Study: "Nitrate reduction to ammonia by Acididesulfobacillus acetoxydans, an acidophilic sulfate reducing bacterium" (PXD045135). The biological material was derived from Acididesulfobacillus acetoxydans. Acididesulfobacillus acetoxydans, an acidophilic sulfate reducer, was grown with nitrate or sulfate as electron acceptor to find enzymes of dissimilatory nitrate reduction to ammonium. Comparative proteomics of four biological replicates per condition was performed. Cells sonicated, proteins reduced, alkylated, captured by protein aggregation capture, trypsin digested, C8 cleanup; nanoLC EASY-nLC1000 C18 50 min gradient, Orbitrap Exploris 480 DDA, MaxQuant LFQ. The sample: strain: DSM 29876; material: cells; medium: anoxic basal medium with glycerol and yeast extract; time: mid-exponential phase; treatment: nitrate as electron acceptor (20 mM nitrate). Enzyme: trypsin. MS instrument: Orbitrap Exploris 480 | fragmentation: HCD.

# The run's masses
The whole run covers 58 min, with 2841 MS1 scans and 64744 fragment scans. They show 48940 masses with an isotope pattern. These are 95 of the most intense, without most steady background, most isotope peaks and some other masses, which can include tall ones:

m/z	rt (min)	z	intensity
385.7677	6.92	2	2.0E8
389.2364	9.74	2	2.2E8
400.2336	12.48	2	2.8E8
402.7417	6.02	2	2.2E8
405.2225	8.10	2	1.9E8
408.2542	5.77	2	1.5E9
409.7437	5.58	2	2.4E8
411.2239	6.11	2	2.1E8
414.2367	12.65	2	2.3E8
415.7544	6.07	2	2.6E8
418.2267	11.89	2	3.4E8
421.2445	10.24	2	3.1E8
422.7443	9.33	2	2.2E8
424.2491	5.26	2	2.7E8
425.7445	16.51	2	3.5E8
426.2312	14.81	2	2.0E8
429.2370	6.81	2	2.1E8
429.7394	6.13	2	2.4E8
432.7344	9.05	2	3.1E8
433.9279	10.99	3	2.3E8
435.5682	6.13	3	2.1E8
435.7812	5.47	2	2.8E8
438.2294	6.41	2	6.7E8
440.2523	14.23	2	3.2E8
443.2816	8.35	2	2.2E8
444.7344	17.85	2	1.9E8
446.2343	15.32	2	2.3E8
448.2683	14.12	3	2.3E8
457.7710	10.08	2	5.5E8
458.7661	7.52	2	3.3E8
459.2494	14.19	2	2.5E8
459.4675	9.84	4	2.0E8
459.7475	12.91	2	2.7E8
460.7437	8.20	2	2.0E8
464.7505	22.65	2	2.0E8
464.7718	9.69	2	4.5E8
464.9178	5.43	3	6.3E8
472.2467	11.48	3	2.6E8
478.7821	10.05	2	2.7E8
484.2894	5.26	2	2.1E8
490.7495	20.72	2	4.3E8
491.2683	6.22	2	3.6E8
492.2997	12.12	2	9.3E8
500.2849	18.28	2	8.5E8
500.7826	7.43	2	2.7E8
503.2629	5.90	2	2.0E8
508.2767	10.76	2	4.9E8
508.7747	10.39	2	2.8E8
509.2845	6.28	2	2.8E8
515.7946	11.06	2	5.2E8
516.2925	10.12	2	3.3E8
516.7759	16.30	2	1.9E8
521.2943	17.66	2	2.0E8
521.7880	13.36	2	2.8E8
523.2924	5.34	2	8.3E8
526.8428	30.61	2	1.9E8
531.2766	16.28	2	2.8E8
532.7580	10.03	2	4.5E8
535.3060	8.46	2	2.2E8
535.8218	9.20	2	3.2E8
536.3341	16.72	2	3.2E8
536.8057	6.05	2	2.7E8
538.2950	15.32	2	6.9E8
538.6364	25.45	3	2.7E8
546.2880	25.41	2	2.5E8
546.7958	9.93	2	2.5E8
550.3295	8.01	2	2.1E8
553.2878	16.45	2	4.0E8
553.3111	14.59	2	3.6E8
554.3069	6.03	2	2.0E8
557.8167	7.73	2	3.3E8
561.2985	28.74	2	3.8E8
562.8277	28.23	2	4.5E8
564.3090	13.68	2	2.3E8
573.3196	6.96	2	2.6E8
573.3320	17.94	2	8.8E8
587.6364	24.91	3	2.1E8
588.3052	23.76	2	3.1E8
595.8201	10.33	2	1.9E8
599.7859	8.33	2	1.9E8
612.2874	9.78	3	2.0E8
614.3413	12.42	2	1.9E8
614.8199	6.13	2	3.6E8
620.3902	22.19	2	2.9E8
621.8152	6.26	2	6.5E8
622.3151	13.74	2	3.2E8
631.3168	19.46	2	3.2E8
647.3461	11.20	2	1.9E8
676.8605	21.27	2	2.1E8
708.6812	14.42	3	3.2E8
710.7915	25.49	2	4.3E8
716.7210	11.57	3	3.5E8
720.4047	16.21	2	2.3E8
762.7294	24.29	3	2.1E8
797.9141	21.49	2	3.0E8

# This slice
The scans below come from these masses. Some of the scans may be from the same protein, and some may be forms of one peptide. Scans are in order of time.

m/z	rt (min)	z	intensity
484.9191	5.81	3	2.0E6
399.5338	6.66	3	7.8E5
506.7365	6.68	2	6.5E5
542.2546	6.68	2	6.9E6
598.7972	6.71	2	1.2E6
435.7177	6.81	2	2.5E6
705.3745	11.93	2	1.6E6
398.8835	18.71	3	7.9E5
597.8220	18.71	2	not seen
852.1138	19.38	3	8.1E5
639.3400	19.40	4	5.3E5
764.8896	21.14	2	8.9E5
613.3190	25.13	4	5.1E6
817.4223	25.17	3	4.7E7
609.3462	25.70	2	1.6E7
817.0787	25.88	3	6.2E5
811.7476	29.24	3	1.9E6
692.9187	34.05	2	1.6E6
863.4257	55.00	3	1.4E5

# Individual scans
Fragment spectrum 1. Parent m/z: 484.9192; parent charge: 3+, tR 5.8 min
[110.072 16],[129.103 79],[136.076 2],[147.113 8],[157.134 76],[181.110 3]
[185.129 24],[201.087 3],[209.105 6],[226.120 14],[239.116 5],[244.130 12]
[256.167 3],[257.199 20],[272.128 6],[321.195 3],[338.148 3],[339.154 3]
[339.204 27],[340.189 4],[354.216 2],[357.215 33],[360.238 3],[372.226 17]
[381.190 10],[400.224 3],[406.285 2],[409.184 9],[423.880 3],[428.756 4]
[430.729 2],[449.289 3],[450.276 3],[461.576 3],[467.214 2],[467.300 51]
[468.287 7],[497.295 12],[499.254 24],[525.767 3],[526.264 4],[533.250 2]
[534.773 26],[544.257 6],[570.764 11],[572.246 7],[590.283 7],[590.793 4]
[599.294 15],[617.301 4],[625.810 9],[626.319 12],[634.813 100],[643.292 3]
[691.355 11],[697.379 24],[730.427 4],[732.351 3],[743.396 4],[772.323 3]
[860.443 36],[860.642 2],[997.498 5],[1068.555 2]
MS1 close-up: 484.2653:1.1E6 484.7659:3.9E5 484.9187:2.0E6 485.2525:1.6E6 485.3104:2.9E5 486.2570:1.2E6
Likeliest peptide: ALAEAHYAEHRGK 0.99
Assignments: y1 +K (147.113) | y3 +RG (360.238) | y4 +H (497.295) | y6 +AE (697.379) | y7 +Y (860.443) | y7²⁺ (430.729) | y8 +H (997.498) | y8²⁺ (499.254) | y9²⁺ +A (534.773) | y10²⁺ +E (599.294) | y11²⁺ +A (634.813) | y12²⁺ +L (691.355) | b2 +AL (185.129) | b3 +A (256.167) | y1-H2O (129.103) | y6-H2O²⁺ (340.189) | y9-H2O²⁺ (525.767) | y9-NH3²⁺ (526.264) | y10-H2O²⁺ (590.283) | y11-H2O²⁺ (625.810) | a2 (157.134) | int. AH-CO (181.110) | int. AE (201.087) | int. AH (209.105) | int. AEA (272.128) | int. EAH (338.148) | int. AEAH (409.184) | immonium H (110.072) | immonium Y (136.076)

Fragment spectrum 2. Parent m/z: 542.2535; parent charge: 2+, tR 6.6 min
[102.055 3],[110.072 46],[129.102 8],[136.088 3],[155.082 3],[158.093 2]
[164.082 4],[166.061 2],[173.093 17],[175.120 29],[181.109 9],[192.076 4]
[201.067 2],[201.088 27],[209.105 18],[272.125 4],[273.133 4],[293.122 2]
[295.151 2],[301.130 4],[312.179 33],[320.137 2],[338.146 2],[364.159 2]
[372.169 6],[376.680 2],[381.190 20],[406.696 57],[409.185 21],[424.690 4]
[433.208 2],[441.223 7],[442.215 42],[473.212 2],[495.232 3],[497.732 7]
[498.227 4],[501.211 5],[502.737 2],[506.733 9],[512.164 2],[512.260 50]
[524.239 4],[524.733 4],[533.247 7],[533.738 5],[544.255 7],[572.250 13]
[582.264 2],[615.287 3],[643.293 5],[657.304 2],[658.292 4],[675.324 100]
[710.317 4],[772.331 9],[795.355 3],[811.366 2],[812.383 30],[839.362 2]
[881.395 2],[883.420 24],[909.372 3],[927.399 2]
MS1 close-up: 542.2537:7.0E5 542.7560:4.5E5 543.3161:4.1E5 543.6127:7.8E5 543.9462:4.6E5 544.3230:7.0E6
Likeliest peptide: AEAHYAEHR 0.99
Assignments: y1 +R (175.120) | y2 +H (312.179) | y3 +E (441.223) | y4 +A (512.260) | y5 +Y (675.324) | y6 +H (812.383) | y6²⁺ (406.696) | y7 +A (883.420) | y7²⁺ (442.215) | y8²⁺ +E (506.733) | b2 +AE (201.088) | b3 +A (272.125) | b4 +H (409.185) | b5 +Y (572.250) | b7 +AE (772.331) | y1-NH3 (158.093) | y2-NH3 (295.151) | y4-NH3 (495.232) | y5-NH3 (658.292) | y6-NH3 (795.355) | y7-H2O²⁺ (433.208) | y8-H2O²⁺ (497.732) | y8-NH3²⁺ (498.227) | a2 (173.093) | a4 (381.190) | a5 (544.255) | parent-H2O²⁺ (533.247) | parent-NH3²⁺ (533.738) | int. AH-CO (181.109) | int. AH (209.105) | int. HY-CO (273.133) | int. HY (301.130) | int. EAH-H2O (320.137) | int. EAH (338.146) | int. AHY (372.169) | int. EAHY (501.211) | immonium E (102.055) | immonium H (110.072)

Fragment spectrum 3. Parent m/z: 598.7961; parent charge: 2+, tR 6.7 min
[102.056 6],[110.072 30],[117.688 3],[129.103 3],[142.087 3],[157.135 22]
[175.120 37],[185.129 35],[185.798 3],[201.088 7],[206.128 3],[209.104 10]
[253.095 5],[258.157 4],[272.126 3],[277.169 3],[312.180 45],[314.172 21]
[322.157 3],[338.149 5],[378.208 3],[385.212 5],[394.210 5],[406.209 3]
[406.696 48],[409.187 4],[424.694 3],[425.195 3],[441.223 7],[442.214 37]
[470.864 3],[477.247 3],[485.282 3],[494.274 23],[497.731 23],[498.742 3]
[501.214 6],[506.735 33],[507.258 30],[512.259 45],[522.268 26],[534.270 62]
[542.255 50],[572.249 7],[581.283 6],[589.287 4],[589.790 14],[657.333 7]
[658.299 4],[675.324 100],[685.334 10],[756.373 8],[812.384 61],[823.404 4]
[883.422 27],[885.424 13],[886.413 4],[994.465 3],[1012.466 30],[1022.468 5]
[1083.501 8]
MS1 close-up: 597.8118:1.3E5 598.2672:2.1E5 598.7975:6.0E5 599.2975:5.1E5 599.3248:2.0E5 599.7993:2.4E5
Against scan 2, the neutral mass is about 113.09 Da heavier. Recurring here: scan 2's y3, y4, y5, y6, y6²⁺, y7, y7²⁺ and y8²⁺. Moved by the same mass: scan 2's b2 to 314.172 (b3 here), b3 to 385.212 (b4 here), b4 to 522.268 (b5 here), b5 to 685.334 (b6 here).
Likeliest peptide: LAEAHYAEHR 0.99
Assignments: y1 +R (175.120) | y2 +H (312.180) | y3 +E (441.223) | y4 +A (512.259) | y5 +Y (675.324) | y6 +H (812.384) | y6²⁺ (406.696) | y7 +A (883.422) | y7²⁺ (442.214) | y8 +E (1012.466) | y8²⁺ (506.735) | y9 +A (1083.501) | y9²⁺ (542.255) | b2 +LA (185.129) | b3 +E (314.172) | b4 +A (385.212) | b5 +H (522.268) | b6 +Y (685.334) | b7 +A (756.373) | b9 +EH (1022.468) | y5-NH3 (658.299) | y8-H2O²⁺ (497.731) | a2 (157.135) | a5 (494.274) | parent-H2O²⁺ (589.790) | int. AE (201.088) | int. AH (209.104) | int. AEA (272.126) | int. EAH (338.149) | int. AEAH (409.187) | int. EAHY (501.214) | immonium E (102.056) | immonium H (110.072)

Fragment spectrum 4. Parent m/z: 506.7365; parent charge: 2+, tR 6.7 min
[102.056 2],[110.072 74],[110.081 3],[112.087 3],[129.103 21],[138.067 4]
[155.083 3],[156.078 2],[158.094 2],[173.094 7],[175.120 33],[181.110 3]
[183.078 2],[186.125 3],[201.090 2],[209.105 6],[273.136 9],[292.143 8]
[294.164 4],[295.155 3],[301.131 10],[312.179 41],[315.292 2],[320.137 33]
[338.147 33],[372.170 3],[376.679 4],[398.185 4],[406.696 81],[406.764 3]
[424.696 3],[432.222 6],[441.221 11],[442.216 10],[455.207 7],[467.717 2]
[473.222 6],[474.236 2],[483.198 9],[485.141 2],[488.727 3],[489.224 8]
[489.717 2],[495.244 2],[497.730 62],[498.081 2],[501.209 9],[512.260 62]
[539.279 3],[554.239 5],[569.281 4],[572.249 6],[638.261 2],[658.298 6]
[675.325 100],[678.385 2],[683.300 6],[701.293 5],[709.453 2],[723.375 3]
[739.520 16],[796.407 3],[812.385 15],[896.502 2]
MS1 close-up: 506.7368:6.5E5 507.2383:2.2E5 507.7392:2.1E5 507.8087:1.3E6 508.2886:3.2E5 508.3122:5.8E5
Relative to scan 2, the neutral mass is about 71.03 Da lighter. The two peak together, so the shorter may have broken off the longer in the ion source. Recurring here: scan 2's y1, y2, y3, y4, y5, y6, y6²⁺ and y7²⁺. Shifted by that mass: that scan's b3 to 201.090 (b2 here), b4 to 338.147 (b3 here), b5 to 501.209 (b4 here), b7 to 701.293 (b6 here).
Likeliest peptide: EAHYAEHR 0.99
Assignments: y1 +R (175.120) | y2 +H (312.179) | y3 +E (441.221) | y4 +A (512.260) | y5 +Y (675.325) | y6 +H (812.385) | y6²⁺ (406.696) | y7²⁺ +A (442.216) | b2 +EA (201.090) | b3 +H (338.147) | b4 +Y (501.209) | b5 +A (572.249) | b6 +E (701.293) | y1-NH3 (158.094) | y2-NH3 (295.155) | y5-NH3 (658.298) | y6-NH3²⁺ (398.185) | b2-H2O (183.078) | b3-H2O (320.137) | b4-H2O (483.198) | b5-H2O (554.239) | a1 (102.056) | a2 (173.094) | parent-H2O²⁺ (497.730) | int. AH-CO (181.110) | int. AH (209.105) | int. HY-CO (273.136) | int. HY (301.131) | int. AHY (372.170) | immonium H (110.072) | immonium R-NH3 (112.087)

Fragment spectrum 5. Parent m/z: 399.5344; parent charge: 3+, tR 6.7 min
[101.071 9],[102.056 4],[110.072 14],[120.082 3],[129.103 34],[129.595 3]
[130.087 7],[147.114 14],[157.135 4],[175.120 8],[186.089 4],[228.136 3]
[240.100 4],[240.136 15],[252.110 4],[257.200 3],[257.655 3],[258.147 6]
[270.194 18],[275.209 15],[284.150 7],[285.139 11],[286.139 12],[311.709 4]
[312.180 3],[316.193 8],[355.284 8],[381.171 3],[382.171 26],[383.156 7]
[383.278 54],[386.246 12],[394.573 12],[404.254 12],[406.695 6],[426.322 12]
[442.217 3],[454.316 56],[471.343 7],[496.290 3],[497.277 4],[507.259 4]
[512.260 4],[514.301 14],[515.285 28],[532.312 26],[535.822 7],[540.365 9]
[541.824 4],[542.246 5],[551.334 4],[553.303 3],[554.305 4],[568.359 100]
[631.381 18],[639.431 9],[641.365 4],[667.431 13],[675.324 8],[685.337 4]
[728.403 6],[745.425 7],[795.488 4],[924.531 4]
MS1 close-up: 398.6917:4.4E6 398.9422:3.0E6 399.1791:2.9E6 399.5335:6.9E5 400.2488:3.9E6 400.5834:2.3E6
Same neutral mass as scan 3, at another charge and at about the same time. Recurring here: that scan's b6, y1, y2, y4, y5, y6²⁺ and y7²⁺.
Likeliest peptide: LAEAHYAEHR 0.90
Assignments: y1 +R (175.120) | y2 +H (312.180) | y4 +AE (512.260) | y5 +Y (675.324) | y6²⁺ +H (406.695) | y7²⁺ +A (442.217) | b6 (685.337) | a2 (157.135) | immonium E (102.056) | immonium H (110.072)

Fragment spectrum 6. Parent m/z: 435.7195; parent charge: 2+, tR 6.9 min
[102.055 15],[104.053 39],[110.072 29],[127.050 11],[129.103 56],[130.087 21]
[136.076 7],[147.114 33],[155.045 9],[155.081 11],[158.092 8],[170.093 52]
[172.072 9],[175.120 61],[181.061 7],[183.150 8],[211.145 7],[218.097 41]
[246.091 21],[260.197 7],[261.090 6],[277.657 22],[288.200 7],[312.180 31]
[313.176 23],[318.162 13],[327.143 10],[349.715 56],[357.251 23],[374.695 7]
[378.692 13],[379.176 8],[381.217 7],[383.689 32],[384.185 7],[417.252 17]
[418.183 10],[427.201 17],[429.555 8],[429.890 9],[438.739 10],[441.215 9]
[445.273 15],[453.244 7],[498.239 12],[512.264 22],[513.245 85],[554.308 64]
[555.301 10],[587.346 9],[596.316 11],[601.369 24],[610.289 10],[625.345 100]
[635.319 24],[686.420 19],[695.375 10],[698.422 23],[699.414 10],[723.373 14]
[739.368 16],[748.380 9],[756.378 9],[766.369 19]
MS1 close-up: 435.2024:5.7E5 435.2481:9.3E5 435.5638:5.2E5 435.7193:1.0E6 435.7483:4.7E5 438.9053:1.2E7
Likeliest peptide: NMAHERI 0.98
Assignments: y2 +RI (288.200) | y3 +E (417.252) | y4 +H (554.308) | y4²⁺ (277.657) | y5 +A (625.345) | y5²⁺ (313.176) | y6 +M (756.378) | y6²⁺ (378.692) | b2 +NM (246.091) | y6-NH3 (739.368) | a2 (218.097) | parent-NH3²⁺ (427.201) | immonium E (102.055) | immonium M (104.053) | immonium H (110.072)

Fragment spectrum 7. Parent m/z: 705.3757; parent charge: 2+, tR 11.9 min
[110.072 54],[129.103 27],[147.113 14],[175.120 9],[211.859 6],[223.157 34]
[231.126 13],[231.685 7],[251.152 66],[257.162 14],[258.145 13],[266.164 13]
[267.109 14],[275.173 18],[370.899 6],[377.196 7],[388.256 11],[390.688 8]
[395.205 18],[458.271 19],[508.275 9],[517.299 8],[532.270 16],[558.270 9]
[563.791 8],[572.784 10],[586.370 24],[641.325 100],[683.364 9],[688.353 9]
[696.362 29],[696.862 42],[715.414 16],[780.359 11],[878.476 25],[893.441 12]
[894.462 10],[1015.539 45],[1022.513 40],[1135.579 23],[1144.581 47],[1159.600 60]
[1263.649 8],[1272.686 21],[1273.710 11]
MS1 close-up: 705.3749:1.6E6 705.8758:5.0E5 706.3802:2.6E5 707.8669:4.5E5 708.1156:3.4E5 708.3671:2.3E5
Likeliest peptide: HLGTEQNLEIQK 0.98
Assignments: y1 +K (147.113) | y2 +Q (275.173) | y3 +I (388.256) | y4 +E (517.299) | y10 (1159.600) | y11 +L (1272.686) | b2 +HL (251.152) | b7 (780.359) | b7²⁺ (390.688) | b8 +L (893.441) | b10 +EI (1135.579) | b11 +Q (1263.649) | y1-H2O (129.103) | y2-H2O (257.162) | y2-NH3 (258.145) | a2 (223.157) | parent-H2O²⁺ (696.362) | parent-NH3²⁺ (696.862) | immonium H (110.072)
Likely also present: KHEHYEKPSVR, charge 2, m/z 705.37; its peaks: y1 (175.120) | b2 (266.164) | b3 (395.205) | y4 (458.271) | y5 (586.370) | y6 (715.414) | y7 (878.476) | y8 (1015.539) | y9 (1144.581)

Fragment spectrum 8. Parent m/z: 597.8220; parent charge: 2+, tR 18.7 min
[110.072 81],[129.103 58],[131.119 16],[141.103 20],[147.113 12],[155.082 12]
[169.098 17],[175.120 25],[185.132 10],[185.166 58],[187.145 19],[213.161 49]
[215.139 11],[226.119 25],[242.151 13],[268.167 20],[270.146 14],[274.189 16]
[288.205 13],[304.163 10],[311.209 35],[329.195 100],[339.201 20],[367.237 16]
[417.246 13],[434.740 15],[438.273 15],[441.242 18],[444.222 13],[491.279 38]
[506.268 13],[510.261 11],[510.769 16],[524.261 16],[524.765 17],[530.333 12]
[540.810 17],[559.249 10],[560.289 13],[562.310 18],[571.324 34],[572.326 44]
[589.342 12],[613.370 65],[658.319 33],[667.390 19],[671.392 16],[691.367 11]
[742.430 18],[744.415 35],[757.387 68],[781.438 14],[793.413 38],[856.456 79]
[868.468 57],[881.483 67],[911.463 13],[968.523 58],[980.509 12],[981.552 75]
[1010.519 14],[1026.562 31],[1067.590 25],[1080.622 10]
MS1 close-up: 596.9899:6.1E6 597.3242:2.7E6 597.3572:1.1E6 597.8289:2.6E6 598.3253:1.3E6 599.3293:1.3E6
Likeliest peptide: ALEHMPVELR 0.99
Assignments: y1 +R (175.120) | y2 +L (288.205) | y3 +E (417.246) | y5 +PV (613.370) | y6 +M (744.415) | y7 +H (881.483) | y7²⁺ (441.242) | y8 +E (1010.519) | y9²⁺ +L (562.310) | b2 +AL (185.132) | b9²⁺ (510.769) | immonium H (110.072)
Likely also present: IVISNHILRE, charge 2, m/z 597.36; its peaks: b2 (213.161) | y2 (304.163) | y4 (530.333) | y6 (781.438) | y7 (868.468) | y8 (981.552) | y9 (1080.622)

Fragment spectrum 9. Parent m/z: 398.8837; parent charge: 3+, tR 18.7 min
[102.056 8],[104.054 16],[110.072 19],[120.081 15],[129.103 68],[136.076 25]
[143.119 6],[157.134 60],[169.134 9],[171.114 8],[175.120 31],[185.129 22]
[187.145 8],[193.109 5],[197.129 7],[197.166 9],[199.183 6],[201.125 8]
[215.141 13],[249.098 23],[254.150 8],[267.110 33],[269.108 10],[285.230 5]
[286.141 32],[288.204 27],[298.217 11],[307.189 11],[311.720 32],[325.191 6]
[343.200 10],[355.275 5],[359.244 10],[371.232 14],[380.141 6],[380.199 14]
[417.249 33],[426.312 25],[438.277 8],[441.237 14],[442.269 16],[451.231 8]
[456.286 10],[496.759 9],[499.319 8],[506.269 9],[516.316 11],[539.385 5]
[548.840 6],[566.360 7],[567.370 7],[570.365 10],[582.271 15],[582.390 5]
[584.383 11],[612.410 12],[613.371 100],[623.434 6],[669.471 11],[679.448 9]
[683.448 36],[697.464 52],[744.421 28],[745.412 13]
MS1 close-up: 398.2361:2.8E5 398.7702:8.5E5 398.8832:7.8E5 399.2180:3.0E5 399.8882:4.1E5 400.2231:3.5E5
Same neutral mass as scan 8, at another charge and at about the same time. Recurring here: scan 8's b2, y1, y2, y3, y5, y6 and y7²⁺.
Likeliest peptide: ALEHMPVELR 0.99
Assignments: y1 +R (175.120) | y2 +L (288.204) | y3 +E (417.249) | y4 +V (516.316) | y5 +P (613.371) | y5²⁺ (307.189) | y6 +M (744.421) | y7²⁺ +H (441.237) | b2 +AL (185.129) | b4 +EH (451.231) | b5 +M (582.271) | y8-H2O²⁺ (496.759) | a2 (157.134) | immonium E (102.056) | immonium M (104.054) | immonium H (110.072)

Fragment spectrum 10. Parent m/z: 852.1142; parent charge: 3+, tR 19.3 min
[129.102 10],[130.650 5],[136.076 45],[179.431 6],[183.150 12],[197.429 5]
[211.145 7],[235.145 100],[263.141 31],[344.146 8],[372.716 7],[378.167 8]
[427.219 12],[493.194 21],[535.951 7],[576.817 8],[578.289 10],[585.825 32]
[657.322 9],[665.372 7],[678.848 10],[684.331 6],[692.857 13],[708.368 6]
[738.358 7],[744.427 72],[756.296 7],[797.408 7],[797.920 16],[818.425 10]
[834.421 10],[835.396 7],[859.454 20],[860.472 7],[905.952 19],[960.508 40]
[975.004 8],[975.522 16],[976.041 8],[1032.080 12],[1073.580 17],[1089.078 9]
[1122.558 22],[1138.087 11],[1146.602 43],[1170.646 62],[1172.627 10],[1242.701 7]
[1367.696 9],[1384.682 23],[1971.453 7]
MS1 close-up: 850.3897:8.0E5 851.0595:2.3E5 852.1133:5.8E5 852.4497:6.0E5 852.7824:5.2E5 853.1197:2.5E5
Likeliest peptide: YVDDINLKHGASAPLTDPTTQAVK 0.90
Assignments: y7 (744.427) | y7²⁺ (372.716) | y8 +D (859.454) | y9 +T (960.508) | y10 +L (1073.580) | y11 +P (1170.646) | y11²⁺ (585.825) | y16²⁺ (797.408) | y21²⁺ (1089.078) | y22²⁺ +D (1146.602) | b2 +YV (263.141) | b3 +D (378.167) | b4 +D (493.194) | b10²⁺ (578.289) | b12²⁺ +AS (657.322) | b13 +A (1384.682) | b13²⁺ (692.857) | b15²⁺ +PL (797.920) | b17²⁺ +TD (905.952) | y1-H2O (129.102) | y11-H2O²⁺ (576.817) | y22-NH3²⁺ (1138.087) | b13-NH3²⁺ (684.331) | a2 (235.145) | int. PL-CO (183.150) | int. PL (211.145) | int. DDI (344.146) | int. PLTD (427.219) | immonium Y (136.076)

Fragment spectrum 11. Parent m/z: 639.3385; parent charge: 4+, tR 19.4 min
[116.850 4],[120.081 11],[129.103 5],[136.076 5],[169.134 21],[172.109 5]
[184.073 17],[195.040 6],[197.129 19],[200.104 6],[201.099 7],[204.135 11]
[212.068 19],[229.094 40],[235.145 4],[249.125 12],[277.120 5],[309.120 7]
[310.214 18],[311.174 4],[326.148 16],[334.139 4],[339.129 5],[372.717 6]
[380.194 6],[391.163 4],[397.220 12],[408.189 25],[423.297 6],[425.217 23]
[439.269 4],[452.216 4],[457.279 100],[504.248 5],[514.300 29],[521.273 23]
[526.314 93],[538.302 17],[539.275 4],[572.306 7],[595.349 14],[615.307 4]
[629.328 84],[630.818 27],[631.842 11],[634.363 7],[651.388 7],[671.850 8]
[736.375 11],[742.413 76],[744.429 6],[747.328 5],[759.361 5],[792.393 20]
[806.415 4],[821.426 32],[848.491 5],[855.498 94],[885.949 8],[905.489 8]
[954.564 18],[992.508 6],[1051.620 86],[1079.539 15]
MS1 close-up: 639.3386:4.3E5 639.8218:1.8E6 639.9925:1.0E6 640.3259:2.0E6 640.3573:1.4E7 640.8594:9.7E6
Likeliest peptide: YVDDINLKHGASAPLTDPTTQAVK 0.60; alternatively anything else 0.40
Assignments: y7 (744.429) | y7²⁺ (372.717) | y1-H2O (129.103) | a2 (235.145) | immonium Y (136.076)

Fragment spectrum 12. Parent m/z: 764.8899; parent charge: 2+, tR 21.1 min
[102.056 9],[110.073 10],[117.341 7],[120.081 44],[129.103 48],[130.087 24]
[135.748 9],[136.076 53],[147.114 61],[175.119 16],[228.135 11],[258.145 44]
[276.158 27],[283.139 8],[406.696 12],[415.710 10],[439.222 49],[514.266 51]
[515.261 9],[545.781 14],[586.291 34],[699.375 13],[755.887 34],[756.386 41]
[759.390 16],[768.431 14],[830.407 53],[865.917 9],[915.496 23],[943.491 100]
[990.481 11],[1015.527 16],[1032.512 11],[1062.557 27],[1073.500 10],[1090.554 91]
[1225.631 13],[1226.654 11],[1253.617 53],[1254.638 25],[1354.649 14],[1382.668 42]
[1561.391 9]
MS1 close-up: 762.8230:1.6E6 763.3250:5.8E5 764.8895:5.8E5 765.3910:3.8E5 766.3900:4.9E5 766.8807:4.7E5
Likeliest peptide: RLEDGSTALFYEK 0.99
Assignments: y1 +K (147.114) | y2 +E (276.158) | y3 +Y (439.222) | y4 +F (586.291) | y5 +L (699.375) | b4 (514.266) | b8 (830.407) | b8²⁺ (415.710) | b9 +L (943.491) | b10 +F (1090.554) | b10²⁺ (545.781) | b11 +Y (1253.617) | b12 +E (1382.668) | y1-H2O (129.103) | y1-NH3 (130.087) | y2-H2O (258.145) | a9 (915.496) | a11 (1225.631) | parent-H2O²⁺ (755.887) | immonium E (102.056) | immonium F (120.081) | immonium Y (136.076) | parent-H2O²⁺ 13C (756.386)

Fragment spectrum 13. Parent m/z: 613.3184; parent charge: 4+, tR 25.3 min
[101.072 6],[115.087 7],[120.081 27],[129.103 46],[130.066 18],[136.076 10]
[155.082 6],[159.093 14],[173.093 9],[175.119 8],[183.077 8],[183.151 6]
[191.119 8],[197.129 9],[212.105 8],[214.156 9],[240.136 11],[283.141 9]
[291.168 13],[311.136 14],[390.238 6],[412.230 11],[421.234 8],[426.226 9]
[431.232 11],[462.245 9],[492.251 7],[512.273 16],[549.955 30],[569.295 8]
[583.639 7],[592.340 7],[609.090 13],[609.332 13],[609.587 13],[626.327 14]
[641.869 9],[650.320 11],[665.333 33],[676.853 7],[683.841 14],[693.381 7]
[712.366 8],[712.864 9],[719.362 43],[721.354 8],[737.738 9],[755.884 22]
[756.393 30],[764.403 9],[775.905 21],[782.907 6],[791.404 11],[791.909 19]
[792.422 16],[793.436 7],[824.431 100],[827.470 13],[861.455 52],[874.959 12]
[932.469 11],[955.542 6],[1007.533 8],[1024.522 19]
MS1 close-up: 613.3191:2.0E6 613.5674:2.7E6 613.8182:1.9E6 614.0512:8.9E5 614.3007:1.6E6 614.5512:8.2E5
Likeliest peptide: QLKESPWASAAEKYPVGSMVSGK 0.90
Assignments: y3 +SGK (291.168) | y4 +V (390.238) | y7 +GSM (665.333) | y8 +V (764.403) | y9 +P (861.455) | y9²⁺ (431.232) | y10 +Y (1024.522) | y13²⁺ +AEK (676.853) | y14²⁺ +A (712.366) | y15²⁺ +S (755.884) | y16²⁺ +A (791.404) | y1-H2O (129.103) | b5-NH3 (569.295) | b7-H2O²⁺ (426.226) | a1 (101.072) | a2 (214.156) | int. AEKY (492.251) | immonium Y (136.076) | immonium W (159.093) | y14²⁺ 13C (712.864) | y16²⁺ 13C (791.909)

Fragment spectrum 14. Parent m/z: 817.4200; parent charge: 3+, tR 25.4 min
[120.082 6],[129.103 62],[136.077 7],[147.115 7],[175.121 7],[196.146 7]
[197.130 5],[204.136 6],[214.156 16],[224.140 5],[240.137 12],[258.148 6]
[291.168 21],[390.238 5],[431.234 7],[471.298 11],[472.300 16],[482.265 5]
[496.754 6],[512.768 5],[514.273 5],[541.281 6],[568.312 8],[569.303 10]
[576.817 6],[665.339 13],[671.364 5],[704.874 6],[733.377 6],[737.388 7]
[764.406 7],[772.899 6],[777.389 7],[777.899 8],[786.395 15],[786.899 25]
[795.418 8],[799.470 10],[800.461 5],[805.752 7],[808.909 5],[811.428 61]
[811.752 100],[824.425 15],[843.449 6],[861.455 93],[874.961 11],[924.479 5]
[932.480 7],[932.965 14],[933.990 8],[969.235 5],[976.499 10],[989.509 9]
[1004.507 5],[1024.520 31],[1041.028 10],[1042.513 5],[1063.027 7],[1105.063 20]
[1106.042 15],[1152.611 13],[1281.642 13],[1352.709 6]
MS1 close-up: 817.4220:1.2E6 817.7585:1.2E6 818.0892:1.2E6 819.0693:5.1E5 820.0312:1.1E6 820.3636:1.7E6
The same neutral mass as scan 13, in a different charge state and at about the same time. The peaks in common include that scan's y3, y4, y7, y8, y9, y9²⁺ and y10.
Likeliest peptide: QLKESPWASAAEKYPVGSMVSGK 0.99
Assignments: y1 +K (147.115) | y2 +G (204.136) | y3 +S (291.168) | y4 +V (390.238) | y7 +GSM (665.339) | y8 +V (764.406) | y9 +P (861.455) | y9²⁺ (431.234) | y10 +Y (1024.520) | y10²⁺ (512.768) | y11 +K (1152.611) | y11²⁺ (576.817) | y12 +E (1281.642) | y13 +A (1352.709) | y18²⁺ (932.965) | y19²⁺ +S (976.499) | y20²⁺ +E (1041.028) | y21²⁺ +K (1105.063) | b9²⁺ (514.273) | b14²⁺ (795.418) | y1-H2O (129.103) | y9-H2O (843.449) | y18-NH3²⁺ (924.479) | b2-H2O (224.140) | b4-NH3 (482.265) | b5-H2O (568.312) | b5-NH3 (569.303) | b10-NH3²⁺ (541.281) | b13-H2O²⁺ (704.874) | b14-H2O²⁺ (786.395) | b14-NH3²⁺ (786.899) | a2 (214.156) | parent-H2O³⁺ (811.428) | parent-NH3³⁺ (811.752) | int. PV (197.130) | int. KE-H2O (240.137) | int. KE (258.148) | immonium Y (136.077)

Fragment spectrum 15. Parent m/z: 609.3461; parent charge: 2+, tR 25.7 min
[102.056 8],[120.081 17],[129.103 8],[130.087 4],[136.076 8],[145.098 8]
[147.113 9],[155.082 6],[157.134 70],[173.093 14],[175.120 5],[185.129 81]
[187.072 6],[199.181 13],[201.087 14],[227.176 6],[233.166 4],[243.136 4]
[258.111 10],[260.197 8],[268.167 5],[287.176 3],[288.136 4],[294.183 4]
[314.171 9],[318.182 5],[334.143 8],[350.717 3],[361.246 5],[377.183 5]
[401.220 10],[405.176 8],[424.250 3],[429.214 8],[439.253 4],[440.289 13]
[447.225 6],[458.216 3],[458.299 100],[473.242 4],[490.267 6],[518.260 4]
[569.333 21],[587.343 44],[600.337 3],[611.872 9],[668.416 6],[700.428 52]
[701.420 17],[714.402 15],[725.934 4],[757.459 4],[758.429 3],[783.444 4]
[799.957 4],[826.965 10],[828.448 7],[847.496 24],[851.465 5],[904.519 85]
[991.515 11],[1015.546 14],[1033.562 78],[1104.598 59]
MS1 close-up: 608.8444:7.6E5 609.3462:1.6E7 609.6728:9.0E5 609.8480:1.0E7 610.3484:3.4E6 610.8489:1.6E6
Likeliest peptide: IAEGFIEPTLK 0.99
Assignments: y1 +K (147.113) | y2 +L (260.197) | y3 +T (361.246) | y4 +P (458.299) | y5 +E (587.343) | y6 +I (700.428) | y6²⁺ (350.717) | y7 +F (847.496) | y7²⁺ (424.250) | y8 +G (904.519) | y9 +E (1033.562) | y10 +A (1104.598) | b2 +IA (185.129) | b3 +E (314.171) | b5 +GF (518.260) | y1-H2O (129.103) | y1-NH3 (130.087) | y4-H2O (440.289) | y5-H2O (569.333) | y9-H2O (1015.546) | a2 (157.134) | a5 (490.267) | parent-H2O²⁺ (600.337) | int. AE-CO (173.093) | int. EG (187.072) | int. AE (201.087) | int. IE (243.136) | int. AEG (258.111) | int. GFI (318.182) | int. EGF (334.143) | int. AEGF (405.176) | int. EGFI (447.225) | immonium E (102.056) | immonium F (120.081)

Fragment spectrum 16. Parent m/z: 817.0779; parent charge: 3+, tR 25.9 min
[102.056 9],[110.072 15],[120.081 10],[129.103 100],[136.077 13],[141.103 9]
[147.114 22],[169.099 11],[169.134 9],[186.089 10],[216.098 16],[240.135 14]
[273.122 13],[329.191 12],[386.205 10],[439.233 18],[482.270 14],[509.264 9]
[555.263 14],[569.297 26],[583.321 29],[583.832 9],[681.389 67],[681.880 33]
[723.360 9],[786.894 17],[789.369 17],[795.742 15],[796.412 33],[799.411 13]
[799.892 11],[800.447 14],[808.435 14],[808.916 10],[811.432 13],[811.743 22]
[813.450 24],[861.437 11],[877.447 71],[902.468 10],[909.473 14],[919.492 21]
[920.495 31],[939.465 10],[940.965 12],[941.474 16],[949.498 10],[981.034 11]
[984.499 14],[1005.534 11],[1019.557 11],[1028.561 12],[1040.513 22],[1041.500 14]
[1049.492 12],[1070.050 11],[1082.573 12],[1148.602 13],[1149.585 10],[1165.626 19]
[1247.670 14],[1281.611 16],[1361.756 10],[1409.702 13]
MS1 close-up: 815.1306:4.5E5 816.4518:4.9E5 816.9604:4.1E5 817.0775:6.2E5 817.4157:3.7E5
Likeliest peptide: (pyro)-QLKESPWASAAEKYPVGSM(ox)VSGK 0.90
Assignments: y1 +K (147.114) | y9 (877.447) | y9²⁺ (439.233) | y10 +Y (1040.513) | y16²⁺ (799.411) | y18²⁺ +PW (940.965) | y19²⁺ +S (984.499) | b4 (482.270) | b5 +S (569.297) | b12 (1281.611) | b13 +K (1409.702) | b14²⁺ +Y (786.894) | y1-H2O (129.103) | y9-CH4SO (813.450) | parent-CH4SO³⁺ (795.742) | immonium E (102.056) | immonium Y (136.077) | y18²⁺ 13C (941.474)

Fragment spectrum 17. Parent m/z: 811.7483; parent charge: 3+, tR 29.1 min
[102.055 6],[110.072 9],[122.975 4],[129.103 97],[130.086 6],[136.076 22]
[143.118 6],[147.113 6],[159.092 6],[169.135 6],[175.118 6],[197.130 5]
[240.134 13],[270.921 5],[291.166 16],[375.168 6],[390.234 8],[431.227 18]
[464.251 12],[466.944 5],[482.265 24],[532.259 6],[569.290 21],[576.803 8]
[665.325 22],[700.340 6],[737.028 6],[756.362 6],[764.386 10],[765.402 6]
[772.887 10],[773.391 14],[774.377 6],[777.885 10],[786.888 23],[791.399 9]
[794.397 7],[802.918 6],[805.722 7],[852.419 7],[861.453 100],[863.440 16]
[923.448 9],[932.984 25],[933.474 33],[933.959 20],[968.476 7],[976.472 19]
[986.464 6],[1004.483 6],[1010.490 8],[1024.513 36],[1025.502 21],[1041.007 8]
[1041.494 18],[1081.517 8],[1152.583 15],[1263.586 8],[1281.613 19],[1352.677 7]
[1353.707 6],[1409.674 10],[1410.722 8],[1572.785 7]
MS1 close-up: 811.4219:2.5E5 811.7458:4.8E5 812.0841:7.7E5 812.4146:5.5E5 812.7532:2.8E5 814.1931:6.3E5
Relative to scan 16, this peptide measures about 15.99 Da lighter. The peaks in common include scan 16's b4, b5, b12, b14²⁺ and y1. Moved by the same mass, divided by the ion's charge: scan 16's y9 to 861.453, y9²⁺ to 431.227, y10 to 1024.513, y16²⁺ to 791.399, y18²⁺ to 932.984.
Likeliest peptide: (pyro)-QLKESPWASAAEKYPVGSMVSGK 0.99
Assignments: y1 +K (147.113) | y3 +SG (291.166) | y4 +V (390.234) | y7 +GSM (665.325) | y8 +V (764.386) | y9 +P (861.453) | y9²⁺ (431.227) | y10 +Y (1024.513) | y11²⁺ +K (576.803) | y13 +AE (1352.677) | y16²⁺ +ASA (791.399) | y18²⁺ +PW (932.984) | y19²⁺ +S (976.472) | y20²⁺ +E (1041.007) | b4 (482.265) | b5 +S (569.290) | b7 +PW (852.419) | b8 +A (923.448) | b9 +S (1010.490) | b10 +A (1081.517) | b11 +A (1152.583) | b12 +E (1281.613) | b14 +KY (1572.785) | b14²⁺ (786.888) | y1-H2O (129.103) | y1-NH3 (130.086) | b4-H2O (464.251) | b10-H2O²⁺ (532.259) | b12-H2O (1263.586) | b14-H2O²⁺ (777.885) | a2 (197.130) | int. VGSM (375.168) | immonium E (102.055) | immonium Y (136.076) | immonium W (159.092)

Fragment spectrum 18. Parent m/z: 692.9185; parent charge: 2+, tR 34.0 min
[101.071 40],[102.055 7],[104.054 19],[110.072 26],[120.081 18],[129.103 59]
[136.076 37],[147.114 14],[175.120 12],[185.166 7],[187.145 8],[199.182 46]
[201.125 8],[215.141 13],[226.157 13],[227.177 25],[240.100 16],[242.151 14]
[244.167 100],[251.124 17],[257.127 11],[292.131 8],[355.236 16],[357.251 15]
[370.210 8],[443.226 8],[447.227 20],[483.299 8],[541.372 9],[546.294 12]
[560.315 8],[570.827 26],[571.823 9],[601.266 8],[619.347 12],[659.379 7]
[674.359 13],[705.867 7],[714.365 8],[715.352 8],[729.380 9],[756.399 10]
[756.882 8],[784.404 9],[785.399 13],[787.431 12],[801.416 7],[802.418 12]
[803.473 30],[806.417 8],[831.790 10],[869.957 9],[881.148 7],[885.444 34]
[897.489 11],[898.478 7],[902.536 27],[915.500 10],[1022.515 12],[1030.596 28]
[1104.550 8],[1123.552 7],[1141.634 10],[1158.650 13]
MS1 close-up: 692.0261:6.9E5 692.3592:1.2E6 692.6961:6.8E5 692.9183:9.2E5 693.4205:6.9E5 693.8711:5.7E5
Likeliest peptide: ILQQVDFLAIPK 0.99
Assignments: y1 +K (147.114) | y2 +P (244.167) | y3 +I (357.251) | y5 +LA (541.372) | y7 +DF (803.473) | y8 +V (902.536) | y9 +Q (1030.596) | y10 +Q (1158.650) | b2 +IL (227.177) | b3 +Q (355.236) | b4 +Q (483.299) | y1-H2O (129.103) | y2-H2O (226.157) | y10-NH3 (1141.634) | y10-H2O²⁺ (570.827) | a2 (199.182) | int. LQQ (370.210) | int. DFLA (447.227) | immonium Q (101.071) | immonium F (120.081)

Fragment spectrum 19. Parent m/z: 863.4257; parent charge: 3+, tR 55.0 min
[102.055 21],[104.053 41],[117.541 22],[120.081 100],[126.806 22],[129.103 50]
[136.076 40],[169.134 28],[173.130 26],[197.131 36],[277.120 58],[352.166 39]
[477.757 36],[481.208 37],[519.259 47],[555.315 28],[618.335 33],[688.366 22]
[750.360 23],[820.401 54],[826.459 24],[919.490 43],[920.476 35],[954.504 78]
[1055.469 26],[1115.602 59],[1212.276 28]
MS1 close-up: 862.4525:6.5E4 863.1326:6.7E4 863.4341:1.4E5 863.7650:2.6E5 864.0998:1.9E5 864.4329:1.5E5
Likeliest peptide: GFFEPTVNYIMSSPVVAMVWEGK 0.90
Assignments: y4 (519.259) | y5 +V (618.335) | y7 +AM (820.401) | y10 +PVV (1115.602) | b3 +GFF (352.166) | b4 +E (481.208) | b9 (1055.469) | y1-H2O (129.103) | int. FE (277.120) | int. PTVNYI (688.366) | immonium E (102.055) | immonium M (104.053) | immonium F (120.081) | immonium Y (136.076)

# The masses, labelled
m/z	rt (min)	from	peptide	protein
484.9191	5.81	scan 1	ALAEAHYAEHRGK	ndk
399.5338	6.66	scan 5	LAEAHYAEHR	ndk
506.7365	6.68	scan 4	EAHYAEHR	ndk
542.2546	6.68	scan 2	AEAHYAEHR	ndk
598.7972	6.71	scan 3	LAEAHYAEHR	ndk
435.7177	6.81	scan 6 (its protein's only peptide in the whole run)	NMAHERI	Cytochrome b561, bacterial/Ni-hydrogenase (A0A8S0X3K9) (rests on one peptide)
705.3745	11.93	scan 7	HLGTEQNLEIQK	HI0933 protein (A0A8S0W406)
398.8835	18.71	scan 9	ALEHMPVELR	Uncharacterized protein (A0A8S0X5E2)
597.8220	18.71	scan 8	ALEHMPVELR	Uncharacterized protein (A0A8S0X5E2)
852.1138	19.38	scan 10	YVDDINLKHGASAPLTDPTTQAVK	HI0933 protein (A0A8S0W406)
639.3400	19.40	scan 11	YVDDINLKHGASAPLTDPTTQAVK (uncertain)	HI0933 protein (A0A8S0W406), if the peptide is right
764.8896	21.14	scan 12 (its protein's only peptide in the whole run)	RLEDGSTALFYEK	uxuA (rests on one peptide)
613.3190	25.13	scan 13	QLKESPWASAAEKYPVGSMVSGK	ispH
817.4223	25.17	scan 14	QLKESPWASAAEKYPVGSMVSGK	ispH
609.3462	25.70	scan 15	IAEGFIEPTLK	HI0933 protein (A0A8S0W406)
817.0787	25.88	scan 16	(pyro)-QLKESPWASAAEKYPVGSM(ox)VSGK	ispH
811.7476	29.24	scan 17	(pyro)-QLKESPWASAAEKYPVGSMVSGK	ispH
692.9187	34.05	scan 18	ILQQVDFLAIPK	Precorrin-2 C(20)-methyltransferase domain protein (A0A8S0VXH3)
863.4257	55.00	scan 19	GFFEPTVNYIMSSPVVAMVWEGK	ndk

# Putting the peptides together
- Scans 1, 2, 3, 4, 5 and 19: 5 peptides of Nucleoside diphosphate kinase (ndk, A0A8S0X3A2). These scans cover residues 43-78 of its 149 residues.
- Scans 7, 10 and 15: 3 peptides of HI0933 protein (DEACI_2484, A0A8S0W406). These scans cover residues 112-135, 155-166 and 369-379 of its 479 residues. Scan 11 may belong here too.